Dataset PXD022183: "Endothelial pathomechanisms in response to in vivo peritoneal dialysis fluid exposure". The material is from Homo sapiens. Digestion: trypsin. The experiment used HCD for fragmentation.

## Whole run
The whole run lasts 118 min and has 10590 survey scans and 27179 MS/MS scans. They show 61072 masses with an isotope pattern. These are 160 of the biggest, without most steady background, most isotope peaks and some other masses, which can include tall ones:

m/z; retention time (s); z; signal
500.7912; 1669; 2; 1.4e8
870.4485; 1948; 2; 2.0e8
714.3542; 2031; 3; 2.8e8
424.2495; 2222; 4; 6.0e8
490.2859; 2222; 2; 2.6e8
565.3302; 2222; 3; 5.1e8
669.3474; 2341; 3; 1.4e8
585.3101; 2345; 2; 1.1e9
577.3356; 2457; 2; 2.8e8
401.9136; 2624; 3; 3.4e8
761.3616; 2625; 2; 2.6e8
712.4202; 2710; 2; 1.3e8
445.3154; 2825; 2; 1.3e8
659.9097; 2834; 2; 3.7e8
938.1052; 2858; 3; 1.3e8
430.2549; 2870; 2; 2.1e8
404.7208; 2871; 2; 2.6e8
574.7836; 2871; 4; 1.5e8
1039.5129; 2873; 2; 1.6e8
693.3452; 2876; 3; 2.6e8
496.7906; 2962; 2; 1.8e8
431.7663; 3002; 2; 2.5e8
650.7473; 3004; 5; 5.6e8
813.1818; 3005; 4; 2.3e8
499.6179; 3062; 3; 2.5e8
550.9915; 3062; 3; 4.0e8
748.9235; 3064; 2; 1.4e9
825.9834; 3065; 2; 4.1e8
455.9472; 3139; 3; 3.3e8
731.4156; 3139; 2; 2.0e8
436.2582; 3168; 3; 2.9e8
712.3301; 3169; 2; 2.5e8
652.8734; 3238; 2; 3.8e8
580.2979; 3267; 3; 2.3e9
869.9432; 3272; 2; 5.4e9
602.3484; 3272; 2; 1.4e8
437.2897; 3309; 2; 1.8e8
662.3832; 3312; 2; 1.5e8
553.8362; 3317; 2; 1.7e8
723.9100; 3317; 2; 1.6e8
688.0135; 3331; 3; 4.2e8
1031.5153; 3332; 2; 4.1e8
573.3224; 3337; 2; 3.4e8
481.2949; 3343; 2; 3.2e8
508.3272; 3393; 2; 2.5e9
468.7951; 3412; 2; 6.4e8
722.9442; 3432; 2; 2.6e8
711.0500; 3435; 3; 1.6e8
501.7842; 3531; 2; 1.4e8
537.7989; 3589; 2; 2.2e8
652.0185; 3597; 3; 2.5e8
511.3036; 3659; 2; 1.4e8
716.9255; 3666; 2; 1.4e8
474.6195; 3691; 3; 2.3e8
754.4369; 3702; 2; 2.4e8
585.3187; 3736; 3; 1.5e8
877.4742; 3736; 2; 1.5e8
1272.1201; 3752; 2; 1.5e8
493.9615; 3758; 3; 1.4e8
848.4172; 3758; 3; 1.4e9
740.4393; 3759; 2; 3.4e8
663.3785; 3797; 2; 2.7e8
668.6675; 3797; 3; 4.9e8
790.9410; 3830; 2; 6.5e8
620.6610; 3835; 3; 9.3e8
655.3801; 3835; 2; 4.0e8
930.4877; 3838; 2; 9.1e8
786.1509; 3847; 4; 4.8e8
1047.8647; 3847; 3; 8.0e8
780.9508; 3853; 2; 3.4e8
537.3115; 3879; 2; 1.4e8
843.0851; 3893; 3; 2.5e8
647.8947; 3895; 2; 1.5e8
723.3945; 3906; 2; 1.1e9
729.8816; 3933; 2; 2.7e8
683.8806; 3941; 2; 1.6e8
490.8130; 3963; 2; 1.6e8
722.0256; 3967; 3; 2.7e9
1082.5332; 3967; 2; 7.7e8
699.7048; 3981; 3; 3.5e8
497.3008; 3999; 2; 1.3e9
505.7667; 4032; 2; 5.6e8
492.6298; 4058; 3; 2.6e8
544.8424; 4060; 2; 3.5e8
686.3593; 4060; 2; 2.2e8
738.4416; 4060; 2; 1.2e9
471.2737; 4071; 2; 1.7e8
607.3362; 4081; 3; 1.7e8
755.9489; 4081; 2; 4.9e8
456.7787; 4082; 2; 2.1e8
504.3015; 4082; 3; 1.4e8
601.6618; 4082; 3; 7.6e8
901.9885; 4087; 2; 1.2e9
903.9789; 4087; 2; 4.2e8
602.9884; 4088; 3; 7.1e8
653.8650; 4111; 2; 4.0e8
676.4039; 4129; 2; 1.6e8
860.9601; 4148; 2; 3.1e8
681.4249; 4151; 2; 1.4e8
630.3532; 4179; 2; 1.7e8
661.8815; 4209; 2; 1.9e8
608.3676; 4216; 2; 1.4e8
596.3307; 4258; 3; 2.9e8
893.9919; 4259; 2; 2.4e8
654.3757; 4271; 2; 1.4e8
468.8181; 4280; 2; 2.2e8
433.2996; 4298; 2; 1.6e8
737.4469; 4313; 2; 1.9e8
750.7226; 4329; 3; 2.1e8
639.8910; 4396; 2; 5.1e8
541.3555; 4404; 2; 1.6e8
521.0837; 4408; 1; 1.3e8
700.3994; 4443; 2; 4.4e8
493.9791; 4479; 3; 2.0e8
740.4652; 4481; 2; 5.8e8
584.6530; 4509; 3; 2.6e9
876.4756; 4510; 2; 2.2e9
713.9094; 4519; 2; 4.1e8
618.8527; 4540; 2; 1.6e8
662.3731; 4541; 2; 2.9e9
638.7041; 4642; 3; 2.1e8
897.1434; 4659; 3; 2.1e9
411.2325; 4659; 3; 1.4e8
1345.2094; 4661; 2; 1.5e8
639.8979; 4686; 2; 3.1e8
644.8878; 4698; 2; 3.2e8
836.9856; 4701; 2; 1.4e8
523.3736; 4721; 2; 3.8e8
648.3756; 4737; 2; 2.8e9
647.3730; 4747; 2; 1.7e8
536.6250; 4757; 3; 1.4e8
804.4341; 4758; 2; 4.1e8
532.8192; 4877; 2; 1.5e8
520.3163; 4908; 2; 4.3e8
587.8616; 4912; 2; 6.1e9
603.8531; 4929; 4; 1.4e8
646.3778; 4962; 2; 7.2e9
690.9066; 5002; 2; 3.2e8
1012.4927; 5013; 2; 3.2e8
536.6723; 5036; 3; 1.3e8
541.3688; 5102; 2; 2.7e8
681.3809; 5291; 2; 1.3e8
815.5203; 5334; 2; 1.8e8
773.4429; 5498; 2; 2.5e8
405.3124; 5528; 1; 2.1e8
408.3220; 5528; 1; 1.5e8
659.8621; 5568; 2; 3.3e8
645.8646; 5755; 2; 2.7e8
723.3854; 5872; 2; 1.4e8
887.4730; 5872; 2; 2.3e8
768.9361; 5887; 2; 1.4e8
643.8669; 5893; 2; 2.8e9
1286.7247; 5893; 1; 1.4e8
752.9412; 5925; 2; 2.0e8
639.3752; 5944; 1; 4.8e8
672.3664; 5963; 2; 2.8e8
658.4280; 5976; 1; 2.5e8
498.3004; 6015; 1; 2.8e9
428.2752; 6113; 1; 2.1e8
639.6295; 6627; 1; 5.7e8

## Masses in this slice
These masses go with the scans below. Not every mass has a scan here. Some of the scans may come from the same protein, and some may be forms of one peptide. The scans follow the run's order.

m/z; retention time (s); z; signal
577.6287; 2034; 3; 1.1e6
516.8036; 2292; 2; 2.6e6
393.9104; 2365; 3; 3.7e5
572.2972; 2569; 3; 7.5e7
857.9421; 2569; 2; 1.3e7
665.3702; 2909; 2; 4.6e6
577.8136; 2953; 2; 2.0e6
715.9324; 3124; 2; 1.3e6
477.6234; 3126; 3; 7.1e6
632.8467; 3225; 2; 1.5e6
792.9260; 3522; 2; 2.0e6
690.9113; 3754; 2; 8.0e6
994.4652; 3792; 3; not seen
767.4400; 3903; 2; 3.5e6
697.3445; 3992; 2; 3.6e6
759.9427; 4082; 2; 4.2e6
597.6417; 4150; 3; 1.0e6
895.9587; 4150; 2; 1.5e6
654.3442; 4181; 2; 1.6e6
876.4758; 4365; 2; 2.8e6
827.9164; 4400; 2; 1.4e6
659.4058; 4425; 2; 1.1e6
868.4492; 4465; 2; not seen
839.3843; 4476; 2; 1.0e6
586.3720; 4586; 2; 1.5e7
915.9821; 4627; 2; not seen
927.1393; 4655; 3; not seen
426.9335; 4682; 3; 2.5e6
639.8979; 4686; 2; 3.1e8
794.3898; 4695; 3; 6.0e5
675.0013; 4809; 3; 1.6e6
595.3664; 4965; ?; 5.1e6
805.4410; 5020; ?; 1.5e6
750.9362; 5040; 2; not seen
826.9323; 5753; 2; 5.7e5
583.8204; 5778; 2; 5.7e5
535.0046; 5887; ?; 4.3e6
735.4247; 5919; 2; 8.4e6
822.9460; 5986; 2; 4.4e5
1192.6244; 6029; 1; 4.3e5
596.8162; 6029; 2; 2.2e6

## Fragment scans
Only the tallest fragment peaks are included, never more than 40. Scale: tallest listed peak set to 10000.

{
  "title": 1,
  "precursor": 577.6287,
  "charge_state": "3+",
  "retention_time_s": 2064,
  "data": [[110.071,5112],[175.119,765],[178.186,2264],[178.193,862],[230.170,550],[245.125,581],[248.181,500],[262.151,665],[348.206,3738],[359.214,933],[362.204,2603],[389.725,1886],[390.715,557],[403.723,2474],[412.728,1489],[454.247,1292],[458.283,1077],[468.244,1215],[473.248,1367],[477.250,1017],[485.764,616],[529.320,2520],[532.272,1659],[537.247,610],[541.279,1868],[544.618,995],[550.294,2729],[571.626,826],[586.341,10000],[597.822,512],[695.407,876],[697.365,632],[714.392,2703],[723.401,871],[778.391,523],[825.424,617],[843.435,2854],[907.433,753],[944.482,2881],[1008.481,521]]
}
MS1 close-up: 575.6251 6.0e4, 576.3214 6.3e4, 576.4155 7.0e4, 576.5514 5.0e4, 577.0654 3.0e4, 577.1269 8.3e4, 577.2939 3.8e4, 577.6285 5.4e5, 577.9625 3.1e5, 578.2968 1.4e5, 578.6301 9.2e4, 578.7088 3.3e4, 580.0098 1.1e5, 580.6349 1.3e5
Hits:
1) (tmt)-EVAGHTEQLQM(ox)SR | firm, 99%
Peak annotations:
175.119  y1
262.151  y2
537.247  y4
778.391  y6
907.433  y7
1008.481  y8
359.214  b1
458.283  b2
529.320  b3
586.341  b4
723.401  b5
362.204  b5 2+
412.728  b6 2+
477.250  b7 2+
541.279  b8 2+
597.822  b9 2+
245.125  y2-NH3
473.248  y4-CH4SO
714.392  y6-CH4SO
843.435  y7-CH4SO
944.482  y8-CH4SO
403.723  b6-H2O 2+
468.244  b7-H2O 2+
532.272  b8-H2O 2+
695.407  a5
571.626  p-H2O 3+
110.071  immonium H
230.170  tag ion

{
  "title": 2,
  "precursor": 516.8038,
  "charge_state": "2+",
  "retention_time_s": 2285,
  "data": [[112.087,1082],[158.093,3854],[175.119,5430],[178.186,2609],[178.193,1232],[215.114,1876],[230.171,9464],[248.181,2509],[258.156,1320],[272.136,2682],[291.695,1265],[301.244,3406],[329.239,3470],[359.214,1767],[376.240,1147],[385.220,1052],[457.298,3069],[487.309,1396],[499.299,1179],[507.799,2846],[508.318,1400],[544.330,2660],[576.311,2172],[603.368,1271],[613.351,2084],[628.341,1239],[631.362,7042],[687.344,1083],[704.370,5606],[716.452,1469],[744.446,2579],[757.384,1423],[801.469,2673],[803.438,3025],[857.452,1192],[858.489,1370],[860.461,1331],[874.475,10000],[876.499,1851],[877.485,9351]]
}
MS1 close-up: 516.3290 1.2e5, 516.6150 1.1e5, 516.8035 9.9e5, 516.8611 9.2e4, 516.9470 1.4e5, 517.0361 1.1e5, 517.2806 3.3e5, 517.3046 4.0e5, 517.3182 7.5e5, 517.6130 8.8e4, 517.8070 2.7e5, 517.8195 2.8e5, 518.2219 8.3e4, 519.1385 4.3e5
Hits:
1) (tmt)-VQSSLGGR | firm, 99%
Peak annotations:
175.119  y1
576.311  y6
704.370  y7
329.239  b1
457.298  b2
544.330  b3
631.362  b4
744.446  b5
801.469  b6
858.489  b7
158.093  y1-NH3
215.114  y2-NH3
272.136  y3-NH3
385.220  y4-NH3
687.344  y7-NH3
613.351  b4-H2O
301.244  a1
603.368  a4
716.452  a5
507.799  p-H2O 2+
112.087  immonium R-NH3
230.171  tag ion

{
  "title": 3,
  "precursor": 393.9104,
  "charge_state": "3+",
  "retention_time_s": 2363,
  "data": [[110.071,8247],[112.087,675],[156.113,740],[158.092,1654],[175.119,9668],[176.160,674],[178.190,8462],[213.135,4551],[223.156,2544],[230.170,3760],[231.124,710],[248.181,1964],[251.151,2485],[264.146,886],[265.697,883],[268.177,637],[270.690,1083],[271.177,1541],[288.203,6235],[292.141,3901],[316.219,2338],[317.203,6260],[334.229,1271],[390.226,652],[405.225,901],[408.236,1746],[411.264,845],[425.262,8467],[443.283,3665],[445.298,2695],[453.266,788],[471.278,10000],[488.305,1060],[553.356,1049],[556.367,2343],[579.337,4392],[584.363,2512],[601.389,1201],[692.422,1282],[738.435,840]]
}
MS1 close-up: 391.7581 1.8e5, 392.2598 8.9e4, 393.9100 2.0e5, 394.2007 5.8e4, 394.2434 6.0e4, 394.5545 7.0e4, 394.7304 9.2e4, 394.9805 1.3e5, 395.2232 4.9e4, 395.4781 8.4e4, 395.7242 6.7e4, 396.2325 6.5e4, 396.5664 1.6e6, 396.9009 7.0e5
Hits: not identified

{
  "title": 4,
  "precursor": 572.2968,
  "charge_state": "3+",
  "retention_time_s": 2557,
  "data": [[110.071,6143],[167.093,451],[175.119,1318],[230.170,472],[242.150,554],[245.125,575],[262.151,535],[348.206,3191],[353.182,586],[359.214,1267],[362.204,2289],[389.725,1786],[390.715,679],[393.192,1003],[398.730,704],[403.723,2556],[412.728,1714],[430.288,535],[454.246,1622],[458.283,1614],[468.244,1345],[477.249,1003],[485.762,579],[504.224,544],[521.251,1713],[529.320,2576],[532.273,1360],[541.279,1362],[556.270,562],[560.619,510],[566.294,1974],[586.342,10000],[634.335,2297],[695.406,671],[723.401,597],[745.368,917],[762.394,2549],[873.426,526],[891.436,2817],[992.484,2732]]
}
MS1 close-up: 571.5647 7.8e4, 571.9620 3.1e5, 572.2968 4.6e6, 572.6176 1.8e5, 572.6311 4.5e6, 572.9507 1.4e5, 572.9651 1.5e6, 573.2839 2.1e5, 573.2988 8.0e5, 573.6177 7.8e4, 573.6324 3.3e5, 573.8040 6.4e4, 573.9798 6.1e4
Compared with scan 1, this peptide measures about 16.00 Da lighter. The peaks in common include scan 1's b4, b5, b5 2+, b6 2+, b7 2+, b8 2+, y1 and y2. Shifted by that mass: scan 1's y4 to 521.251, y6 to 762.394, y7 to 891.436, y8 to 992.484.
Hits:
1) (tmt)-EVAGHTEQLQMSR | firm, 99%
Peak annotations:
175.119  y1
262.151  y2
393.192  y3
521.251  y4
634.335  y5
762.394  y6
891.436  y7
992.484  y8
359.214  b1
458.283  b2
529.320  b3
586.342  b4
723.401  b5
362.204  b5 2+
412.728  b6 2+
477.249  b7 2+
541.279  b8 2+
245.125  y2-NH3
504.224  y4-NH3
745.368  y6-NH3
873.426  y7-H2O
556.270  y9-H2O 2+
403.723  b6-H2O 2+
468.244  b7-H2O 2+
532.273  b8-H2O 2+
430.288  a2
695.406  a5
566.294  p-H2O 3+
242.150  internal-QL
110.071  immonium H
230.170  tag ion

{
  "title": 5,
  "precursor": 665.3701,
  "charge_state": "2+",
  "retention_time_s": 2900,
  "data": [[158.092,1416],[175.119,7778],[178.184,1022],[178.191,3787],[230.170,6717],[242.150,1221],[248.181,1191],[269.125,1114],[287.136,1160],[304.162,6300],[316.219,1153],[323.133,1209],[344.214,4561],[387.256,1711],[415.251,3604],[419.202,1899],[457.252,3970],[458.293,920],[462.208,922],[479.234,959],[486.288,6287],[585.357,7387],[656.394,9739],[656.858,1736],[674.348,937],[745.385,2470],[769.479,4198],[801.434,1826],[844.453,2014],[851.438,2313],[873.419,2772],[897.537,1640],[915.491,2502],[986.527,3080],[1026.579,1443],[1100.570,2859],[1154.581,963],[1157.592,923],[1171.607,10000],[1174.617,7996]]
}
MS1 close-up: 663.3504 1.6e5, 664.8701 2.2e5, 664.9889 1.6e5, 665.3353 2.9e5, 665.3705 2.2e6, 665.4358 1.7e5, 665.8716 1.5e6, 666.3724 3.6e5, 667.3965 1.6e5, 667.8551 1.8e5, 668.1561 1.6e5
Hits:
1) (tmt)-NAAVALQEER | firm, 99%
Peak annotations:
175.119  y1
304.162  y2
674.348  y5
745.385  y6
844.453  y7
915.491  y8
986.527  y9
344.214  b1
415.251  b2
486.288  b3
585.357  b4
656.394  b5
769.479  b6
897.537  b7
1026.579  b8
158.092  y1-NH3
287.136  y2-NH3
316.219  a1
387.256  a2
458.293  a3
656.858  p-NH3 2+
242.150  internal-LQ
230.170  tag ion

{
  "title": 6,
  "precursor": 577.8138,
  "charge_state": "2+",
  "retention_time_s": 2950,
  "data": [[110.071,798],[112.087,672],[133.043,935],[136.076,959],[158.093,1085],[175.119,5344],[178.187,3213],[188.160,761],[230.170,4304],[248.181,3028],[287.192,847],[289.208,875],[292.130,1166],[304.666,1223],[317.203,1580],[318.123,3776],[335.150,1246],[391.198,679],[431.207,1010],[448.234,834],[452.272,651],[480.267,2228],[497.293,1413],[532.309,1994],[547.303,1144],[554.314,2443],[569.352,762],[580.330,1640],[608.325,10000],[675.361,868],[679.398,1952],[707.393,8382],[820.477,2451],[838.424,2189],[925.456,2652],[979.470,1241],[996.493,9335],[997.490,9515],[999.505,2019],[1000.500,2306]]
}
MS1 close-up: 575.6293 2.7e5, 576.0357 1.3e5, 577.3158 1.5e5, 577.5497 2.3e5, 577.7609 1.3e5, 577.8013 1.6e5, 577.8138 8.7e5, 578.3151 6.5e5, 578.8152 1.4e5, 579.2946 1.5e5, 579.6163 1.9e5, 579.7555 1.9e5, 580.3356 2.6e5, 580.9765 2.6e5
Hits:
1) (tmt)-SYQVIC(cam)R | firm, 99%
Peak annotations:
175.119  y1
335.150  y2
448.234  y3
547.303  y4
675.361  y5
838.424  y6
317.203  b1
480.267  b2
608.325  b3
707.393  b4
820.477  b5
158.093  y1-NH3
318.123  y2-NH3
431.207  y3-NH3
289.208  a1
452.272  a2
580.330  a3
679.398  a4
292.130  internal-YQ
391.198  internal-YQV
112.087  immonium R-NH3
133.043  immonium C(cam)
136.076  immonium Y
230.170  tag ion

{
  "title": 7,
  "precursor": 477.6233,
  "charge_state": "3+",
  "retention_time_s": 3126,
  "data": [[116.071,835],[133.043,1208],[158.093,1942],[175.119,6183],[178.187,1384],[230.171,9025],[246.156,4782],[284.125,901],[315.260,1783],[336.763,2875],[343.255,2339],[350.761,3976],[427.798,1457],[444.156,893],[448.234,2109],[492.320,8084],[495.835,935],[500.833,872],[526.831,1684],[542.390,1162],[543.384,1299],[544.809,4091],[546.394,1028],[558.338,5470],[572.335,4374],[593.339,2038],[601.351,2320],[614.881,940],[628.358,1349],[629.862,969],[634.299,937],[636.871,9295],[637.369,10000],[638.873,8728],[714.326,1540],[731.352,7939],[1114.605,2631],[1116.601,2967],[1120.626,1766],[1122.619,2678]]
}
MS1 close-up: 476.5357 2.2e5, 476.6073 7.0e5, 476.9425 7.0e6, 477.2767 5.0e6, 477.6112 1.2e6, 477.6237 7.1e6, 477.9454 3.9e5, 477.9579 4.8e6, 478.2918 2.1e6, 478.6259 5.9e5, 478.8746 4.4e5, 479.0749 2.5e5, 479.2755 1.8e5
Hits:
1) (tmt)-LK(tmt)PGEC(cam)LR | firm, 99%
Peak annotations:
175.119  y1
448.234  y3
634.299  y5
731.352  y6
544.809  y7 2+
343.255  b1
350.761  b2 2+
427.798  b4 2+
492.320  b5 2+
572.335  b6 2+
158.093  y1-NH3
714.326  y6-NH3
315.260  a1
284.125  internal-PGE
444.156  internal-PGEC(cam)
133.043  immonium C(cam)
230.171  tag ion

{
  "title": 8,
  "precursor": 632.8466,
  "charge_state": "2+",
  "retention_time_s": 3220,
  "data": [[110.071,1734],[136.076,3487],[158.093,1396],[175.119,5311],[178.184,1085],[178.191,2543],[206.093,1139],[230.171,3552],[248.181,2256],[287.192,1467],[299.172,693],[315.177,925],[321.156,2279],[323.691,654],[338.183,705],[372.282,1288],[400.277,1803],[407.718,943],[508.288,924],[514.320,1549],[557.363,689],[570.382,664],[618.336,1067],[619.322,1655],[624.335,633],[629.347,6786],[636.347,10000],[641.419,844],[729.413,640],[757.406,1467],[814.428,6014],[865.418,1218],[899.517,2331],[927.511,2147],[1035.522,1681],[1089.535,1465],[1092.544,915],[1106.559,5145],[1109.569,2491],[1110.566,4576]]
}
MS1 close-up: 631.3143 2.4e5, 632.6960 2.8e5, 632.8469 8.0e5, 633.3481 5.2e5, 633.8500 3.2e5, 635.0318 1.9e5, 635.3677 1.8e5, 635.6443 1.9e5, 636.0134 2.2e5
Hits:
1) (tmt)-GINDQGLYR | firm, 99%
Peak annotations:
175.119  y1
338.183  y2
508.288  y4
636.347  y5
865.418  y7
287.192  b1
400.277  b2
514.320  b3
629.347  b4
757.406  b5
814.428  b6
927.511  b7
158.093  y1-NH3
321.156  y2-NH3
619.322  y5-NH3
372.282  a2
729.413  a5
899.517  a7
624.335  p-NH3 2+
299.172  internal-QGL
136.076  immonium Y
230.171  tag ion

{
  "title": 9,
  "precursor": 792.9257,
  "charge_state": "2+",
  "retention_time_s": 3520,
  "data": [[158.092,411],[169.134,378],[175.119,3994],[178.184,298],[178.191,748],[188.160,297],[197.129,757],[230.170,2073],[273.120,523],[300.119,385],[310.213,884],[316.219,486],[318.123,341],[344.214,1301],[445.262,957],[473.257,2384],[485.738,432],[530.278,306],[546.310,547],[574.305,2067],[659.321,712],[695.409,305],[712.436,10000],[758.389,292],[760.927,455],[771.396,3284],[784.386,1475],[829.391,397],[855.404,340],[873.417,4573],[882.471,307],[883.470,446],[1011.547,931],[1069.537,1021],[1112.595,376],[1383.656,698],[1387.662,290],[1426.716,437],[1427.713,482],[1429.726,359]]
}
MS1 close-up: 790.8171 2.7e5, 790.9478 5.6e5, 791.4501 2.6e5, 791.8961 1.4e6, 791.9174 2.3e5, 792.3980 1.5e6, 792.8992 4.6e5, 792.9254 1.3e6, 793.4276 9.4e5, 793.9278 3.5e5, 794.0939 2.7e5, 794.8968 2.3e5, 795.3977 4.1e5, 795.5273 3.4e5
Hits:
1) (tmt)-NETPSDPVIIDR | firm, 99%
Peak annotations:
175.119  y1
712.436  y6
1011.547  y9
1112.595  y10
344.214  b1
473.257  b2
574.305  b3
758.389  b5
873.417  b6
1069.537  b8
158.092  y1-NH3
273.120  y2-NH3
695.409  y6-NH3
855.404  b6-H2O
316.219  a1
445.262  a2
546.310  a3
169.134  internal-PV-CO
197.129  internal-PV
300.119  internal-PSD
310.213  internal-PVI
230.170  tag ion

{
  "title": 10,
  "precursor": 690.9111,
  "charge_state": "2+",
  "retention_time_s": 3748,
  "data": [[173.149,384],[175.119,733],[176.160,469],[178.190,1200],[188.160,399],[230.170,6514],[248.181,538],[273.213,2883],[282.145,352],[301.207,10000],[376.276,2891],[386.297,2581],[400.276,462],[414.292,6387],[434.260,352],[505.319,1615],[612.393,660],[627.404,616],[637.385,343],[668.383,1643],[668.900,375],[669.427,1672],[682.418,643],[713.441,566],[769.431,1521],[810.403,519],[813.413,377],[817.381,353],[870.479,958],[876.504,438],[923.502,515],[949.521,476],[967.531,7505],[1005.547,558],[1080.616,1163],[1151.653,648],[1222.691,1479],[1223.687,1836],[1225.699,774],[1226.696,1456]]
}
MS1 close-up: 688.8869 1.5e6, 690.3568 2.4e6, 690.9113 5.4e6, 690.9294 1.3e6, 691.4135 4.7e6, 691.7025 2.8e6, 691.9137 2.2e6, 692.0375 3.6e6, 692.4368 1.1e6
Hits:
1) (tmt)-ALPTTYEK(tmt) | firm, 99%
Peak annotations:
376.276  y1
505.319  y2
668.383  y3
769.431  y4
870.479  y5
967.531  y6
1080.616  y7
301.207  b1
414.292  b2
612.393  b4
713.441  b5
876.504  b6
1005.547  b7
949.521  y6-H2O
273.213  a1
386.297  a2
230.170  tag ion

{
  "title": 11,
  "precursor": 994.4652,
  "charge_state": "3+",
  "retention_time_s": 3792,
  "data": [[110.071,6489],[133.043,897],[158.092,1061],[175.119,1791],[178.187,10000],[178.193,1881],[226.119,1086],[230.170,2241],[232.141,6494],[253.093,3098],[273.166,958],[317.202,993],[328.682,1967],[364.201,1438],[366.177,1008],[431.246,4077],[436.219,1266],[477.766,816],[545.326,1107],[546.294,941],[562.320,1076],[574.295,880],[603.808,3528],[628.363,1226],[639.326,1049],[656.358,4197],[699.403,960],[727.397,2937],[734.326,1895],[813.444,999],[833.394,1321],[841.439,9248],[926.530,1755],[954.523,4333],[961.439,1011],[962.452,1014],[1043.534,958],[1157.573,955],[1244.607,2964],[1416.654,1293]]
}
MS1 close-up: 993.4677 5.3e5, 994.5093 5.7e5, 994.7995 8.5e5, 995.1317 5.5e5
Hits:
1) (tmt)-SGGPQANLHDAC(cam)QGDSGGPLVC(cam)LNDGR | firm, 99%
Peak annotations:
175.119  y1
232.141  y2
574.295  y5
734.326  y6
833.394  y7
1043.534  y9
1157.573  y11
1244.607  y12
1416.654  y14
317.202  b1
431.246  b3
656.358  b5
727.397  b6
841.439  b7
954.523  b8
546.294  b9 2+
603.808  b10 2+
639.326  b11 2+
158.092  y1-NH3
628.363  a5
699.403  a6
813.444  a7
926.530  a8
226.119  internal-PQ
253.093  internal-HD
366.177  internal-LHD
110.071  immonium H
133.043  immonium C(cam)
230.170  tag ion

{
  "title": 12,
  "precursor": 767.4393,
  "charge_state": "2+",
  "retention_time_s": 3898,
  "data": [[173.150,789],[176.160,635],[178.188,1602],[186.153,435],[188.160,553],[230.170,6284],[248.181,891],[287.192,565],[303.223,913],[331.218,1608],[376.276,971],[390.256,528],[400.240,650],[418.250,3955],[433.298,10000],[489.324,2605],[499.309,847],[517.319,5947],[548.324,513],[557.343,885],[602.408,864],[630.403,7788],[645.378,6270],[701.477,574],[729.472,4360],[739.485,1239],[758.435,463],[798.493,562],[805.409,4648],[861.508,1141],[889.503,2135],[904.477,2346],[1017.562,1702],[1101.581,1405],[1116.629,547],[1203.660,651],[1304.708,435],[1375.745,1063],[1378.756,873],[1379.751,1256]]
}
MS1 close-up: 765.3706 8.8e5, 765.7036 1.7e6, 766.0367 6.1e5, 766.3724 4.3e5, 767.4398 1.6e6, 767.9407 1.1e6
Hits:
1) (tmt)-TSVLVC(cam)PDGK(tmt) | firm, 99%
Peak annotations:
376.276  y1
433.298  y2
548.324  y3
645.378  y4
805.409  y5
904.477  y6
1017.562  y7
1116.629  y8
1203.660  y9
331.218  b1
418.250  b2
517.319  b3
630.403  b4
729.472  b5
889.503  b6
1101.581  b8
400.240  b2-H2O
499.309  b3-H2O
303.223  a1
390.256  a2
489.324  a3
602.408  a4
701.477  a5
861.508  a6
758.435  p-H2O 2+
230.170  tag ion

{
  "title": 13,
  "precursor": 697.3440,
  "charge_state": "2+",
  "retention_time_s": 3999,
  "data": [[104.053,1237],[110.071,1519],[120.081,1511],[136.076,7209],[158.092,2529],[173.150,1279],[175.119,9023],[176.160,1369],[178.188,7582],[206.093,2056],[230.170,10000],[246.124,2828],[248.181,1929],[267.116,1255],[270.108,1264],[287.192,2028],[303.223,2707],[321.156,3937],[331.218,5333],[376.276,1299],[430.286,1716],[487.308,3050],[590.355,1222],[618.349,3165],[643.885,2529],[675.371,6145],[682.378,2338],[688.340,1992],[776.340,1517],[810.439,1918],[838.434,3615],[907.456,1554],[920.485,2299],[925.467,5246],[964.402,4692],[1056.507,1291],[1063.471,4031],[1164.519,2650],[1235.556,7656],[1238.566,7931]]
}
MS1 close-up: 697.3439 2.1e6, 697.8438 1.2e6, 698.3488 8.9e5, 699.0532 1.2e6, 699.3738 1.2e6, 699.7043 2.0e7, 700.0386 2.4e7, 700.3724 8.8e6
Hits:
1) (tmt)-TVGMGYSMYR | firm, 99%
Peak annotations:
175.119  y1
776.340  y6
964.402  y8
1063.471  y9
331.218  b1
430.286  b2
487.308  b3
618.349  b4
675.371  b5
838.434  b6
925.467  b7
1056.507  b8
158.092  y1-NH3
321.156  y2-NH3
907.456  b7-H2O
303.223  a1
590.355  a4
810.439  a6
688.340  p-H2O 2+
104.053  immonium M
136.076  immonium Y
230.170  tag ion

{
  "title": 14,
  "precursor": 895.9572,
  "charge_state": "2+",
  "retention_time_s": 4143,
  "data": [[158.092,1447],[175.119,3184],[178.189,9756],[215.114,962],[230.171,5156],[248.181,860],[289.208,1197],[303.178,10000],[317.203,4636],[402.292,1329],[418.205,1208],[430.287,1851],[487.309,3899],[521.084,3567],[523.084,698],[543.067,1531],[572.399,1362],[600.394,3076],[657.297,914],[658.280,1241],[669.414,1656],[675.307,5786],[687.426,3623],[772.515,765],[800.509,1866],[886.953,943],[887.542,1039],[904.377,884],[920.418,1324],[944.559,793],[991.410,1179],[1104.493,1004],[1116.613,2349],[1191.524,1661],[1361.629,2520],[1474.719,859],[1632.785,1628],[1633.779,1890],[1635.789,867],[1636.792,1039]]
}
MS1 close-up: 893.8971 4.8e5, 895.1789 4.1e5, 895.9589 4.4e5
Hits:
1) (tmt)-SLGLSLSGGDQEDAGR | firm, 99%
Peak annotations:
175.119  y1
303.178  y3
418.205  y4
675.307  y6
904.377  y9
991.410  y10
1104.493  y11
1191.524  y12
1361.629  y14
1474.719  y15
317.203  b1
430.287  b2
487.309  b3
600.394  b4
687.426  b5
800.509  b6
887.542  b7
944.559  b8
1116.613  b10
158.092  y1-NH3
215.114  y2-NH3
657.297  y6-H2O
658.280  y6-NH3
669.414  b5-H2O
289.208  a1
402.292  a2
572.399  a4
772.515  a6
886.953  p-H2O 2+
230.171  tag ion

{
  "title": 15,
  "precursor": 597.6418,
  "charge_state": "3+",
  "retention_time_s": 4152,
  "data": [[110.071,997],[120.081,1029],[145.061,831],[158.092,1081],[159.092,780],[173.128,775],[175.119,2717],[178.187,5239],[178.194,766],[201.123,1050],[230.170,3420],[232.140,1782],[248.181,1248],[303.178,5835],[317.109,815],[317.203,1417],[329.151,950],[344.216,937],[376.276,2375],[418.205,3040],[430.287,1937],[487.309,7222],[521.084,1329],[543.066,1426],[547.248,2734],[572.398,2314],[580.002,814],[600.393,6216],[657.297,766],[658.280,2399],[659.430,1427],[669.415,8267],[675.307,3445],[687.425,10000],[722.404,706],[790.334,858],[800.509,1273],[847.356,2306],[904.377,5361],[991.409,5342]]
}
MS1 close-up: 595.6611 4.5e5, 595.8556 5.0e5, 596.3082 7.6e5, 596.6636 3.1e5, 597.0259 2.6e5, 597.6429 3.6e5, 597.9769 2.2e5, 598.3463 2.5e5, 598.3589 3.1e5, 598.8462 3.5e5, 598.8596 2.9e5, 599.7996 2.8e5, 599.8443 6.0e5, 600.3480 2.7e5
The same neutral mass as scan 14, in a different charge state and at about the same time. Shared peaks include scan 14's b5, b6, y1, y3, y4, y6, y9 and y10.
Hits:
1) (tmt)-SLGLSLSGGDQEDAGR | firm, 99%
Peak annotations:
175.119  y1
232.140  y2
303.178  y3
418.205  y4
547.248  y5
675.307  y6
790.334  y7
847.356  y8
904.377  y9
991.409  y10
317.203  b1
430.287  b2
487.309  b3
600.393  b4
687.425  b5
800.509  b6
158.092  y1-NH3
657.297  y6-H2O
658.280  y6-NH3
329.151  y6-H2O 2+
669.415  b5-H2O
572.398  a4
659.430  a5
145.061  internal-SG
173.128  internal-LS-CO
201.123  internal-LS
317.109  internal-SGGD
230.170  tag ion

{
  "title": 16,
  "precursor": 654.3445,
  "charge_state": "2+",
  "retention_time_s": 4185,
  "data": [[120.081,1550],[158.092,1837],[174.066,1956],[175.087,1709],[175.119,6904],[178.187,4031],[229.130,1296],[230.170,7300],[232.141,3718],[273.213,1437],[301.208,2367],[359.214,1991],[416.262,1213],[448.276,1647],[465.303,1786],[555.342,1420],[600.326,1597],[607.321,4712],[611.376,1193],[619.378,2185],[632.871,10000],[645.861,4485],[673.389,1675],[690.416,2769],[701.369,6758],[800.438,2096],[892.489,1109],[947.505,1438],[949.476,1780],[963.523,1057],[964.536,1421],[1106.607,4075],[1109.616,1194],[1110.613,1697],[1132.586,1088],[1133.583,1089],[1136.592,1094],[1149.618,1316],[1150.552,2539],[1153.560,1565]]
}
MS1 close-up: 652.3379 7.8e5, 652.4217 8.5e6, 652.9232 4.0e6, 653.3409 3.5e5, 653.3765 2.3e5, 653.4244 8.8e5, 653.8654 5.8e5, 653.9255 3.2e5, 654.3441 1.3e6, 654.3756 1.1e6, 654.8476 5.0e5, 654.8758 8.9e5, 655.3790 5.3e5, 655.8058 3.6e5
Hits:
1) (tmt)-EINDVFEGR | firm, 99%
Peak annotations:
175.119  y1
232.141  y2
607.321  y5
949.476  y8
359.214  b1
701.369  b4
800.438  b5
947.505  b6
158.092  y1-NH3
120.081  immonium F
230.170  tag ion

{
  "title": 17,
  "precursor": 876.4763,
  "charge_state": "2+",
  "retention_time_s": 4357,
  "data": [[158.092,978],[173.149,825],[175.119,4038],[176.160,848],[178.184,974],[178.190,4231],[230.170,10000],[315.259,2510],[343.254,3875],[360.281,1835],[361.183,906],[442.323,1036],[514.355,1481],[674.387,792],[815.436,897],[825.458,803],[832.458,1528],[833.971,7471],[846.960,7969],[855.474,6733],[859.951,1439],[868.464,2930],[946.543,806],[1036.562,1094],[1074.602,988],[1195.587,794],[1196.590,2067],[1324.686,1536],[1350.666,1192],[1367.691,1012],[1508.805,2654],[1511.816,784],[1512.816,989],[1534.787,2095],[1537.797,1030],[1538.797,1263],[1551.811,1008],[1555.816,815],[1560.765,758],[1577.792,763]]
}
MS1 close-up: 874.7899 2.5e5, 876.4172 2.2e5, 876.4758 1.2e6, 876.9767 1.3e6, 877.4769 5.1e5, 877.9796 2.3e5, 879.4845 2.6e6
Hits: none found

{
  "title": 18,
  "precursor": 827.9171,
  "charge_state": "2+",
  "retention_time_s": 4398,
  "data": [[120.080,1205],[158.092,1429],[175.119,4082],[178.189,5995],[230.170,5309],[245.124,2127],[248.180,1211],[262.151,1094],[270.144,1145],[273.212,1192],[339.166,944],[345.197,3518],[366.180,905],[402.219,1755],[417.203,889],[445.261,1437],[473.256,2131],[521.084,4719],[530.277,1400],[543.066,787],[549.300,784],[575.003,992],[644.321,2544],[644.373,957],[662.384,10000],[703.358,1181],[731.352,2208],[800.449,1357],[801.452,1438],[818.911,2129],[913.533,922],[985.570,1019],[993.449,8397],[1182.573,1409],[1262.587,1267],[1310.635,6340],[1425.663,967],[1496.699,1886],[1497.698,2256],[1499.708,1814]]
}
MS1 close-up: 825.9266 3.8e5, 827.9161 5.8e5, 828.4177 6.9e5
Hits:
1) (tmt)-DGAGNSFDLSSLSR | firm, 99%
Peak annotations:
175.119  y1
262.151  y2
549.300  y5
662.384  y6
1182.573  y11
1310.635  y13
345.197  b1
402.219  b2
473.256  b3
530.277  b4
644.321  b5
731.352  b6
993.449  b8
158.092  y1-NH3
245.124  y2-NH3
644.373  y6-H2O
1262.587  b11-H2O
445.261  a3
703.358  a6
818.911  p-H2O 2+
120.080  immonium F
230.170  tag ion

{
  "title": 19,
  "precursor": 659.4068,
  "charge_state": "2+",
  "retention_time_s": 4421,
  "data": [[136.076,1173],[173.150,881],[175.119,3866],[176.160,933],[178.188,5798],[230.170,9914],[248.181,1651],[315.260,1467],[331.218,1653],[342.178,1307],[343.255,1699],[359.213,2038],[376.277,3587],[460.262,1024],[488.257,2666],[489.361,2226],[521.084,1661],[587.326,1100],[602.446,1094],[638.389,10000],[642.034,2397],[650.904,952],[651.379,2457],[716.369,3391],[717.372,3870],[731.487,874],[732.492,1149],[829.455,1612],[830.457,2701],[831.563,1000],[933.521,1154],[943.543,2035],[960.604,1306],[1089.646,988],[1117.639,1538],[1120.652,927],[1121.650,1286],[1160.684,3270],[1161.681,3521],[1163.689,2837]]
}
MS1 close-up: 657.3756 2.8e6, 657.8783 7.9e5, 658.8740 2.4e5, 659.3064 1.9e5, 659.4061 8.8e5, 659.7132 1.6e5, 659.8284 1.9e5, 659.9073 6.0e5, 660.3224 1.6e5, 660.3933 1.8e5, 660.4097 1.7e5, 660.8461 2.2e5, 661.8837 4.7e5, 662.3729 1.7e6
Hits:
1) (tmt)-EEVEILK(tmt) | good, 85%
2) (tmt)-EIDELIK(tmt) | speculative, 15%
Peak annotations under the best match:
376.277  y1
489.361  y2
602.446  y3
731.487  y4
359.213  b1
488.257  b2
587.326  b3
716.369  b4
829.455  b5
331.218  a1
460.262  a2
230.170  tag ion

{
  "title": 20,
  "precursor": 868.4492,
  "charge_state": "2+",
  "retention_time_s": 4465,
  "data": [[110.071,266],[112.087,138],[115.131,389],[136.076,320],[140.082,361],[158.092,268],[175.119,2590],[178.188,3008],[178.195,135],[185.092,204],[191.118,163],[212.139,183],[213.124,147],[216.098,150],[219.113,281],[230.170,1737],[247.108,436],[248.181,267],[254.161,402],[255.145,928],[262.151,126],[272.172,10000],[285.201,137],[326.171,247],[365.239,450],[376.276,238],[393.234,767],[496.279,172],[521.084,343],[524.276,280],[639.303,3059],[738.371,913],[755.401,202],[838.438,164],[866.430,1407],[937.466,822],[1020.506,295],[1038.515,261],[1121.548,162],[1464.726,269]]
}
Hits:
1) (tmt)-YMDVQATTPLDPR | firm, 99%
Peak annotations:
175.119  y1
272.172  y2
393.234  b1
524.276  b2
639.303  b3
738.371  b4
866.430  b5
937.466  b6
1038.515  b7
1464.726  b11
158.092  y1-NH3
254.161  y2-H2O
255.145  y2-NH3
1020.506  b7-H2O
1121.548  b8-H2O
365.239  a1
496.279  a2
838.438  a5
326.171  internal-PLD
112.087  immonium R-NH3
136.076  immonium Y
230.170  tag ion

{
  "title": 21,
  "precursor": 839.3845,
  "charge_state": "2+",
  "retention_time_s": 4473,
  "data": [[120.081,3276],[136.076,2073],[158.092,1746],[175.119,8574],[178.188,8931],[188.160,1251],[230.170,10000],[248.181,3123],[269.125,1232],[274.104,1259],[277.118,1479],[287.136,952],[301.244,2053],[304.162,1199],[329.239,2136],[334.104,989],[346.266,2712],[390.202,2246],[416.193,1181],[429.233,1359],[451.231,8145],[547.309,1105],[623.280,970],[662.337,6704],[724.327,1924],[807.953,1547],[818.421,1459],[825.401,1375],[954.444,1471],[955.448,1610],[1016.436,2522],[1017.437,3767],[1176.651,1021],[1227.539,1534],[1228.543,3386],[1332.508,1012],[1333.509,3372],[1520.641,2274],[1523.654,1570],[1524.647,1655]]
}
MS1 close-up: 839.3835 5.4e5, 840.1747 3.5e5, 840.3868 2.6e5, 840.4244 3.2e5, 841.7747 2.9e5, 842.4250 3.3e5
Hits:
1) (tmt)-VW(diox)DYETGDFER | good, 90%
Peak annotations:
175.119  y1
304.162  y2
451.231  y3
623.280  y5
724.327  y6
1016.436  y8
329.239  b1
547.309  b2
662.337  b3
825.401  b4
954.444  b5
1227.539  b8
158.092  y1-NH3
287.136  y2-NH3
1332.508  y10-NH3
301.244  a1
274.104  internal-TGD
277.118  internal-FE
334.104  internal-W(diox)D
120.081  immonium F
136.076  immonium Y
230.170  tag ion
955.448  b5 isotope

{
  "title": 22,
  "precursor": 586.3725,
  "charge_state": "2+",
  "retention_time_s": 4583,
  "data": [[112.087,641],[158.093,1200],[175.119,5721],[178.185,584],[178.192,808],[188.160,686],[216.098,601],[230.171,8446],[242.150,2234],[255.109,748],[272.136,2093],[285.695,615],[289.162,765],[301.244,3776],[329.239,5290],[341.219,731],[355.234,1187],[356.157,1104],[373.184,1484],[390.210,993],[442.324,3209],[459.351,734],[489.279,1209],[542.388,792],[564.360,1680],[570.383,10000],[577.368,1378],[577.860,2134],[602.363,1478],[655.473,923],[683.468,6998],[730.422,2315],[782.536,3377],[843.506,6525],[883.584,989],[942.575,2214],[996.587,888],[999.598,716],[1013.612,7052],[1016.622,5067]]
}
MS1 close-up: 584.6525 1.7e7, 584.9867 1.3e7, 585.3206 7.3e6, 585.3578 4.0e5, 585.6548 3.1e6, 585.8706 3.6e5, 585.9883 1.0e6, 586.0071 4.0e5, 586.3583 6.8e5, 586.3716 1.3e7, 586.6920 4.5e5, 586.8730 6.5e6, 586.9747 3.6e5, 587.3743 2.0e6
Hits:
1) (tmt)-VLQIVTNR | firm, 99%
Peak annotations:
175.119  y1
289.162  y2
390.210  y3
489.279  y4
602.363  y5
730.422  y6
843.506  y7
329.239  b1
442.324  b2
570.383  b3
683.468  b4
782.536  b5
883.584  b6
158.093  y1-NH3
272.136  y2-NH3
373.184  y3-NH3
301.244  a1
542.388  a3
655.473  a4
577.368  p-H2O 2+
577.860  p-NH3 2+
216.098  internal-TN
242.150  internal-LQ
341.219  internal-QIV
355.234  internal-LQI
112.087  immonium R-NH3
230.171  tag ion

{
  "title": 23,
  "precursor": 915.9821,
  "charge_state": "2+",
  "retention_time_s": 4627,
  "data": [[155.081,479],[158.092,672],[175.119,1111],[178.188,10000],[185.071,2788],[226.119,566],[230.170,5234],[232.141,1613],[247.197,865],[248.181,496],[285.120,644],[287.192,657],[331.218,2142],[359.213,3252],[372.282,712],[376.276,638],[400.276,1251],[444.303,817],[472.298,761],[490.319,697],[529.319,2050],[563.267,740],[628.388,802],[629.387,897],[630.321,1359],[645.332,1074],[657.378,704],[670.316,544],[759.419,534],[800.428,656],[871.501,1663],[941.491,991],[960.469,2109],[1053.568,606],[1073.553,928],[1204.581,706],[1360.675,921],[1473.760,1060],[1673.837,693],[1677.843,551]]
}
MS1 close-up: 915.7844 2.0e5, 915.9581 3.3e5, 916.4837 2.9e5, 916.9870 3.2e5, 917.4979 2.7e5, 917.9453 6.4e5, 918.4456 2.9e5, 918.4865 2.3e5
Hits:
1) (tmt)-EIGVGC(cam)DLLPSQTGR | firm, 99%
Peak annotations:
175.119  y1
232.141  y2
645.332  y6
871.501  y8
359.213  b1
472.298  b2
529.319  b3
628.388  b4
960.469  b7
1073.553  b8
158.092  y1-NH3
331.218  a1
444.303  a2
230.170  tag ion

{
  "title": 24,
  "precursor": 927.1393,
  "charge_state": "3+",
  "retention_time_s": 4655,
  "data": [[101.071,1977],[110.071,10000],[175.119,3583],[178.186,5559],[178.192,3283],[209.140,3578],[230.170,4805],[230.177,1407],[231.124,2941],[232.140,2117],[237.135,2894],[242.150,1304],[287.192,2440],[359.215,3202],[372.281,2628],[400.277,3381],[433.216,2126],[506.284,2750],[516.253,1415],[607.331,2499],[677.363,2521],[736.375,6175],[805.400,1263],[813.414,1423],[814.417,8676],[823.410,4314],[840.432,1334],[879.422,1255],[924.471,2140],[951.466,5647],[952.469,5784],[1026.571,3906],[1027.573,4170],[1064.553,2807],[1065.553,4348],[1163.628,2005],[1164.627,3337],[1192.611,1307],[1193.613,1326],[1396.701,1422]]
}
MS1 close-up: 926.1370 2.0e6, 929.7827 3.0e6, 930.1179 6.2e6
Hits: no confident match

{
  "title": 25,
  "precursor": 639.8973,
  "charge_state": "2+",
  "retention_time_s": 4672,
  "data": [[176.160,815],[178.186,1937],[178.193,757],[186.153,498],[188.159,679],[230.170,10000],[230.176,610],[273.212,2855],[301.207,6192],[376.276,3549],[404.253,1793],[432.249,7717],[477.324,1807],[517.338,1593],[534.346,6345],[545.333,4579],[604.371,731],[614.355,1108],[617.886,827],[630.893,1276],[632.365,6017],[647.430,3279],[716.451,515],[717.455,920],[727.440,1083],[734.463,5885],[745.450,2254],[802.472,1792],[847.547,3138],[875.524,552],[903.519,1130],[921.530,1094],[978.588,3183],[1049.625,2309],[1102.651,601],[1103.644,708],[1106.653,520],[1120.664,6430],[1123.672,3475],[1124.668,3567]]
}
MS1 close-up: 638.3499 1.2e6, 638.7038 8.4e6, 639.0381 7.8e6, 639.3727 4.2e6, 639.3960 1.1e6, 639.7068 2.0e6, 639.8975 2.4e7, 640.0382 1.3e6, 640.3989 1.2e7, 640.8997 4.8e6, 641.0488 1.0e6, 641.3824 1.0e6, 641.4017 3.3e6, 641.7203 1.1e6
Hits:
1) (tmt)-AMLSLGTK(tmt) | firm, 99%
Peak annotations:
376.276  y1
477.324  y2
534.346  y3
647.430  y4
734.463  y5
847.547  y6
978.588  y7
301.207  b1
432.249  b2
545.333  b3
632.365  b4
745.450  b5
802.472  b6
903.519  b7
716.451  y5-H2O
614.355  b4-H2O
727.440  b5-H2O
273.212  a1
404.253  a2
517.338  a3
604.371  a4
717.455  a5
875.524  a7
630.893  p-H2O 2+
230.170  tag ion

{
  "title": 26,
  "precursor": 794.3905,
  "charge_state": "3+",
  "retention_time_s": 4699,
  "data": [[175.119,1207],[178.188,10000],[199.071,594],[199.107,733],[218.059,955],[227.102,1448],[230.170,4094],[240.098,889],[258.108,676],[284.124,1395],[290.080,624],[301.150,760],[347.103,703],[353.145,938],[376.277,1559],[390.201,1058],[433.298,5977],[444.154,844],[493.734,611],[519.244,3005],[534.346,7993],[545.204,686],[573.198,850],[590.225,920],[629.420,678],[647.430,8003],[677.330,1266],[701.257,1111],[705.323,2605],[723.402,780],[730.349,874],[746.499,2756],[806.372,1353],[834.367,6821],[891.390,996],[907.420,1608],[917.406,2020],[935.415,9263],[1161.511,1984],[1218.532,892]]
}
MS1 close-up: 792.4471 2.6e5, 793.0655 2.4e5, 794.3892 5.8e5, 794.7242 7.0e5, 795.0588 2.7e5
Hits:
1) (tmt)-C(cam)EWETPEGC(cam)EQVLTGK(tmt) | firm, 99%
Peak annotations:
376.277  y1
433.298  y2
534.346  y3
647.430  y4
746.499  y5
390.201  b1
519.244  b2
705.323  b3
834.367  b4
935.415  b5
1161.511  b7
1218.532  b8
629.420  y4-H2O
917.406  b5-H2O
677.330  a3
806.372  a4
907.420  a5
199.107  internal-TP
218.059  internal-GC(cam)
227.102  internal-PE
240.098  internal-EQ-H2O
258.108  internal-EQ
284.124  internal-PEG
290.080  internal-C(cam)E
347.103  internal-EGC(cam)
444.154  internal-PEGC(cam)
573.198  internal-PEGC(cam)E
701.257  internal-PEGC(cam)EQ
230.170  tag ion

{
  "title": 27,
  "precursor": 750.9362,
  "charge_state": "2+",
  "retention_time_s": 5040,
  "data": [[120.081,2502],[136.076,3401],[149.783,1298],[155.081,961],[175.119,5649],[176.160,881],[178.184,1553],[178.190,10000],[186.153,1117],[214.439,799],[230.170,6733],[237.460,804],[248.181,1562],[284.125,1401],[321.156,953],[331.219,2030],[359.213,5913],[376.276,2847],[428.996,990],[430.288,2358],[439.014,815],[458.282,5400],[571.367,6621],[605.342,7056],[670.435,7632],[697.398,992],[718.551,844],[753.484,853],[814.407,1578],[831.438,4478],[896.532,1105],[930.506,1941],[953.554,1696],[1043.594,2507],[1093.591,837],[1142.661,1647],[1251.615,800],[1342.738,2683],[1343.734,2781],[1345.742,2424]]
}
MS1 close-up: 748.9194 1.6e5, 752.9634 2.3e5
Hits:
1) (tmt)-EVLVPEGPLYR | firm, 99%
Peak annotations:
175.119  y1
605.342  y5
831.438  y7
930.506  y8
1043.594  y9
1142.661  y10
359.213  b1
458.282  b2
571.367  b3
670.435  b4
896.532  b6
953.554  b7
321.156  y2-NH3
814.407  y7-NH3
331.219  a1
430.288  a2
155.081  internal-GP
284.125  internal-PEG
136.076  immonium Y
230.170  tag ion

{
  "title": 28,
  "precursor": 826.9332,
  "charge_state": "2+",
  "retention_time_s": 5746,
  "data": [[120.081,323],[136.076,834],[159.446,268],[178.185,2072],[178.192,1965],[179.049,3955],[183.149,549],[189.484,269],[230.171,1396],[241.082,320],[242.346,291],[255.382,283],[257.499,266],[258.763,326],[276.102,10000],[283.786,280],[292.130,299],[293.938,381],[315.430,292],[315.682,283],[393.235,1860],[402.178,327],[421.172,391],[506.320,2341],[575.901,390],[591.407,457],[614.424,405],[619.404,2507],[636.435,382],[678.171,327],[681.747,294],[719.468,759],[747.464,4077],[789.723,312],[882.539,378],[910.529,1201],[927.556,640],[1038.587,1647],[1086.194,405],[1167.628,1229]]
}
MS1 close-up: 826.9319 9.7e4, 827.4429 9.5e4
Hits:
1) (tmt)-YLLQYQEPIPC(cam) | firm, 99%
Peak annotations:
179.049  y1
276.102  y2
393.235  b1
506.320  b2
619.404  b3
747.464  b4
910.529  b5
1038.587  b6
1167.628  b7
591.407  a3
719.468  a4
882.539  a5
292.130  internal-QY
421.172  internal-YQE
136.076  immonium Y
230.171  tag ion

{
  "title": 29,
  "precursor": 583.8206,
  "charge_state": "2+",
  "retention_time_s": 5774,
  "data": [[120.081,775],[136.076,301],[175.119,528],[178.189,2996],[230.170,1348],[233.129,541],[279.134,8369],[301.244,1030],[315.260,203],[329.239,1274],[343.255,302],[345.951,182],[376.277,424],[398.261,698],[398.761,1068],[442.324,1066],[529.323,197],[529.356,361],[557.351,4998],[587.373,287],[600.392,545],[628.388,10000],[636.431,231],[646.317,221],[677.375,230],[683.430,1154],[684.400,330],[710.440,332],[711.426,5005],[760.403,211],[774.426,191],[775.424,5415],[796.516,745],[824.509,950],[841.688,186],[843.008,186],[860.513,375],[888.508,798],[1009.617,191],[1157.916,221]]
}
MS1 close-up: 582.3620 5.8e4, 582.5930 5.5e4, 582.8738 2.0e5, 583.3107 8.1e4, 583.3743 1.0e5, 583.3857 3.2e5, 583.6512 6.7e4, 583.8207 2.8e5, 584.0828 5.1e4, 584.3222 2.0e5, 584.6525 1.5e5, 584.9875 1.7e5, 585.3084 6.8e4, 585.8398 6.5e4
Hits:
1) (tmt)-VLDAM(ox)LPY | firm, 99%
Peak annotations:
279.134  y2
329.239  b1
442.324  b2
557.351  b3
628.388  b4
775.424  b5
888.508  b6
711.426  b5-CH4SO
824.509  b6-CH4SO
301.244  a1
529.356  a3
600.392  a4
860.513  a6
136.076  immonium Y
230.170  tag ion

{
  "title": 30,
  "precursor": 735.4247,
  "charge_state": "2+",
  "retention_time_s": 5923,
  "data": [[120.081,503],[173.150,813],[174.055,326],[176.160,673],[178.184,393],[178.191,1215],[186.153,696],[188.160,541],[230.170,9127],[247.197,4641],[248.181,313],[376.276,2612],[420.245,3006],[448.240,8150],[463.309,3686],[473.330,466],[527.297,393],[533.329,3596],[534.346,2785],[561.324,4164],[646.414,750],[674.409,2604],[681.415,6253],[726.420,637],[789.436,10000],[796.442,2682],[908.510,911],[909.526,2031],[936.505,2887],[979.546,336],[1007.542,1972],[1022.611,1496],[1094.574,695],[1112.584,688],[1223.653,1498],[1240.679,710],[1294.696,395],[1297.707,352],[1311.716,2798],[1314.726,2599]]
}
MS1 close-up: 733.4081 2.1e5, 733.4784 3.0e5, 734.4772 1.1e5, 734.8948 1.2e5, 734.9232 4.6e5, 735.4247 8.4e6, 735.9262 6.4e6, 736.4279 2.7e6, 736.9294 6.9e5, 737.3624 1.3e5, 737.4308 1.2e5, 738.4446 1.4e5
Hits:
1) (tmt)-W(diox)LLDFASK(tmt) | good, 90%
Peak annotations:
376.276  y1
463.309  y2
534.346  y3
681.415  y4
796.442  y5
909.526  y6
1022.611  y7
448.240  b1
561.324  b2
674.409  b3
789.436  b4
936.505  b5
1007.542  b6
1094.574  b7
420.245  a1
533.329  a2
646.414  a3
908.510  a5
979.546  a6
726.420  p-H2O 2+
120.081  immonium F
230.170  tag ion

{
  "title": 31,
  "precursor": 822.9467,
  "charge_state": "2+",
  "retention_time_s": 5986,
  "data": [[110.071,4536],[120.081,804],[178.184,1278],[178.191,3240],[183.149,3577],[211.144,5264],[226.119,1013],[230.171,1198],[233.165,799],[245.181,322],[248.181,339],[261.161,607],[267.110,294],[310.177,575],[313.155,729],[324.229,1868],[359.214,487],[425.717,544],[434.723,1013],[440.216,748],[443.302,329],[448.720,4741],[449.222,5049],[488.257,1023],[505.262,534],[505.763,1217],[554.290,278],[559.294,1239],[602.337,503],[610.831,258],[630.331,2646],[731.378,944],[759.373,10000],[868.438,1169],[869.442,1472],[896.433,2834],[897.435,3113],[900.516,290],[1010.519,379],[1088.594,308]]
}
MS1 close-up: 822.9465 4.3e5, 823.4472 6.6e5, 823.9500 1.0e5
Hits:
1) (tmt)-EEAAEHIPLLFF | firm, 99%
Peak annotations:
313.155  y2
359.214  b1
488.257  b2
559.294  b3
630.331  b4
759.373  b5
896.433  b6
448.720  b6 2+
505.262  b7 2+
602.337  a4
731.378  a5
868.438  a6
183.149  internal-IP-CO
211.144  internal-IP
233.165  internal-LF-CO
261.161  internal-LF
267.110  internal-EH
324.229  internal-IPL
110.071  immonium H
120.081  immonium F
230.171  tag ion
449.222  b6 2+ isotope
897.435  b6 isotope

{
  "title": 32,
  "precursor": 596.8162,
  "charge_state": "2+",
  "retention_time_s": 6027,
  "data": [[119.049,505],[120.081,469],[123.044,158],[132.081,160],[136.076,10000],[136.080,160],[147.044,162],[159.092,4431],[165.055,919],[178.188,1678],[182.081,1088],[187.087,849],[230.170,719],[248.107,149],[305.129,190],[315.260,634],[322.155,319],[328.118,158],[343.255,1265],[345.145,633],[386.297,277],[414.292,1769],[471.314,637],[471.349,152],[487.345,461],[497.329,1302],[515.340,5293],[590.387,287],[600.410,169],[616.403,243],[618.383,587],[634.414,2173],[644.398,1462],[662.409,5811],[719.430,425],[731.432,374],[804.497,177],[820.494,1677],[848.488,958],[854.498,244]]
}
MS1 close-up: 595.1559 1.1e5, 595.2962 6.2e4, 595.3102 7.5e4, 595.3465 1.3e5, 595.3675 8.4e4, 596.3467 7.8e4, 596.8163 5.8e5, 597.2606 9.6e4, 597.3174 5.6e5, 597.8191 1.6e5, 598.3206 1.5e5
Hits:
1) (tmt)-LATFWYY | firm, 99%
Peak annotations:
182.081  y1
345.145  y2
343.255  b1
414.292  b2
515.340  b3
662.409  b4
848.488  b5
497.329  b3-H2O
644.398  b4-H2O
315.260  a1
386.297  a2
487.345  a3
634.414  a4
820.494  a5
120.081  immonium F
136.076  immonium Y
159.092  immonium W
230.170  tag ion

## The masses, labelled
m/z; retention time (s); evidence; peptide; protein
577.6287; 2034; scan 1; (tmt)-EVAGHTEQLQM(ox)SR; KRT19 (or a close relative)
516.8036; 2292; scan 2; (tmt)-VQSSLGGR; ACSL1
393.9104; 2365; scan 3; unknown; -
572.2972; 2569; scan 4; (tmt)-EVAGHTEQLQMSR; KRT19 (or a close relative)
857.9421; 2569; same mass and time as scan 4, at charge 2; (tmt)-EVAGHTEQLQMSR; KRT19 (or a close relative)
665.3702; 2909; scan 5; (tmt)-NAAVALQEER; ACAD8
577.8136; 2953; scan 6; (tmt)-SYQVIC(cam)R; PLAT
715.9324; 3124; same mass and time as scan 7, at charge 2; (tmt)-LK(tmt)PGEC(cam)LR; LGALS1
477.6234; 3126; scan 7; (tmt)-LK(tmt)PGEC(cam)LR; LGALS1
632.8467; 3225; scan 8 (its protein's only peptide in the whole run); (tmt)-GINDQGLYR; ARHGAP10 (rests on one peptide)
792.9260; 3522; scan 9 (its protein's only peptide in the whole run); (tmt)-NETPSDPVIIDR; EBF2 (or a close relative) (rests on one peptide)
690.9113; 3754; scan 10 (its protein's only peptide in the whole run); (tmt)-ALPTTYEK(tmt); C9 (rests on one peptide)
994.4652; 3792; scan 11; (tmt)-SGGPQANLHDAC(cam)QGDSGGPLVC(cam)LNDGR; PLAT
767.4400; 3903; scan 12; (tmt)-TSVLVC(cam)PDGK(tmt); IDH1 (or a close relative)
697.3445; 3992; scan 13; (tmt)-TVGMGYSMYR; HIGD1A
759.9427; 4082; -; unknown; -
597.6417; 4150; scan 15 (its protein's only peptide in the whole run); (tmt)-SLGLSLSGGDQEDAGR; NAGK (rests on one peptide)
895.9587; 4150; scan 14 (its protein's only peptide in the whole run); (tmt)-SLGLSLSGGDQEDAGR; NAGK (rests on one peptide)
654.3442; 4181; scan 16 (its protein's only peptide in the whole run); (tmt)-EINDVFEGR; CTNNAL1 (rests on one peptide)
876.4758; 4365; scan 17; unknown; -
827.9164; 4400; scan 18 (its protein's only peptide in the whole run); (tmt)-DGAGNSFDLSSLSR; IGF2R (rests on one peptide)
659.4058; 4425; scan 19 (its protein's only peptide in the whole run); (tmt)-EEVEILK(tmt); TSC22D3 (rests on one peptide)
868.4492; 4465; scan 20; (tmt)-YMDVQATTPLDPR; NFS1
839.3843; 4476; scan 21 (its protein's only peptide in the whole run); (tmt)-VW(diox)DYETGDFER; PAFAH1B1 (rests on one peptide)
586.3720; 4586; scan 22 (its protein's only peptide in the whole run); (tmt)-VLQIVTNR; AP2A1 (rests on one peptide)
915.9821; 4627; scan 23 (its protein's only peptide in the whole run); (tmt)-EIGVGC(cam)DLLPSQTGR; MYZAP (rests on one peptide)
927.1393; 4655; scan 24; unknown; -
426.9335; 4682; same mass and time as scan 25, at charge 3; (tmt)-AMLSLGTK(tmt); SERPINA1 (or a close relative)
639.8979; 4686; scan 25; (tmt)-AMLSLGTK(tmt); SERPINA1 (or a close relative)
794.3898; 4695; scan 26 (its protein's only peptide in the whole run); (tmt)-C(cam)EWETPEGC(cam)EQVLTGK(tmt); C4BPA (rests on one peptide)
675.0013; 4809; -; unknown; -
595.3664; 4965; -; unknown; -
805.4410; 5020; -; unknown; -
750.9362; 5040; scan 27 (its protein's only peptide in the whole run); (tmt)-EVLVPEGPLYR; IGSF8 (rests on one peptide)
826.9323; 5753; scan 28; (tmt)-YLLQYQEPIPC(cam); PSMA4
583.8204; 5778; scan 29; (tmt)-VLDAM(ox)LPY; NFS1
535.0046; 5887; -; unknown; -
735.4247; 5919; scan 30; (tmt)-W(diox)LLDFASK(tmt); ACSL1
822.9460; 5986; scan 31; (tmt)-EEAAEHIPLLFF; RETSAT
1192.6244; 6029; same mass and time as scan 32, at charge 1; (tmt)-LATFWYY; ATP5MG
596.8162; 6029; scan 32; (tmt)-LATFWYY; ATP5MG

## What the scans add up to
- Scans 2 and 30: 2 peptides of Long-chain-fatty-acid--CoA ligase 1 (ACSL1, P33121). These scans cover residues 388-395 and 420-427 of its 698 residues.
- Scans 6 and 11: 2 peptides of Tissue-type plasminogen activator (PLAT, P00750). These scans cover residues 36-42 and 498-524 of its 562 residues.
- Scans 20 and 29: 2 peptides of Cysteine desulfurase (NFS1, Q9Y697). These scans cover residues 60-80 of its 457 residues.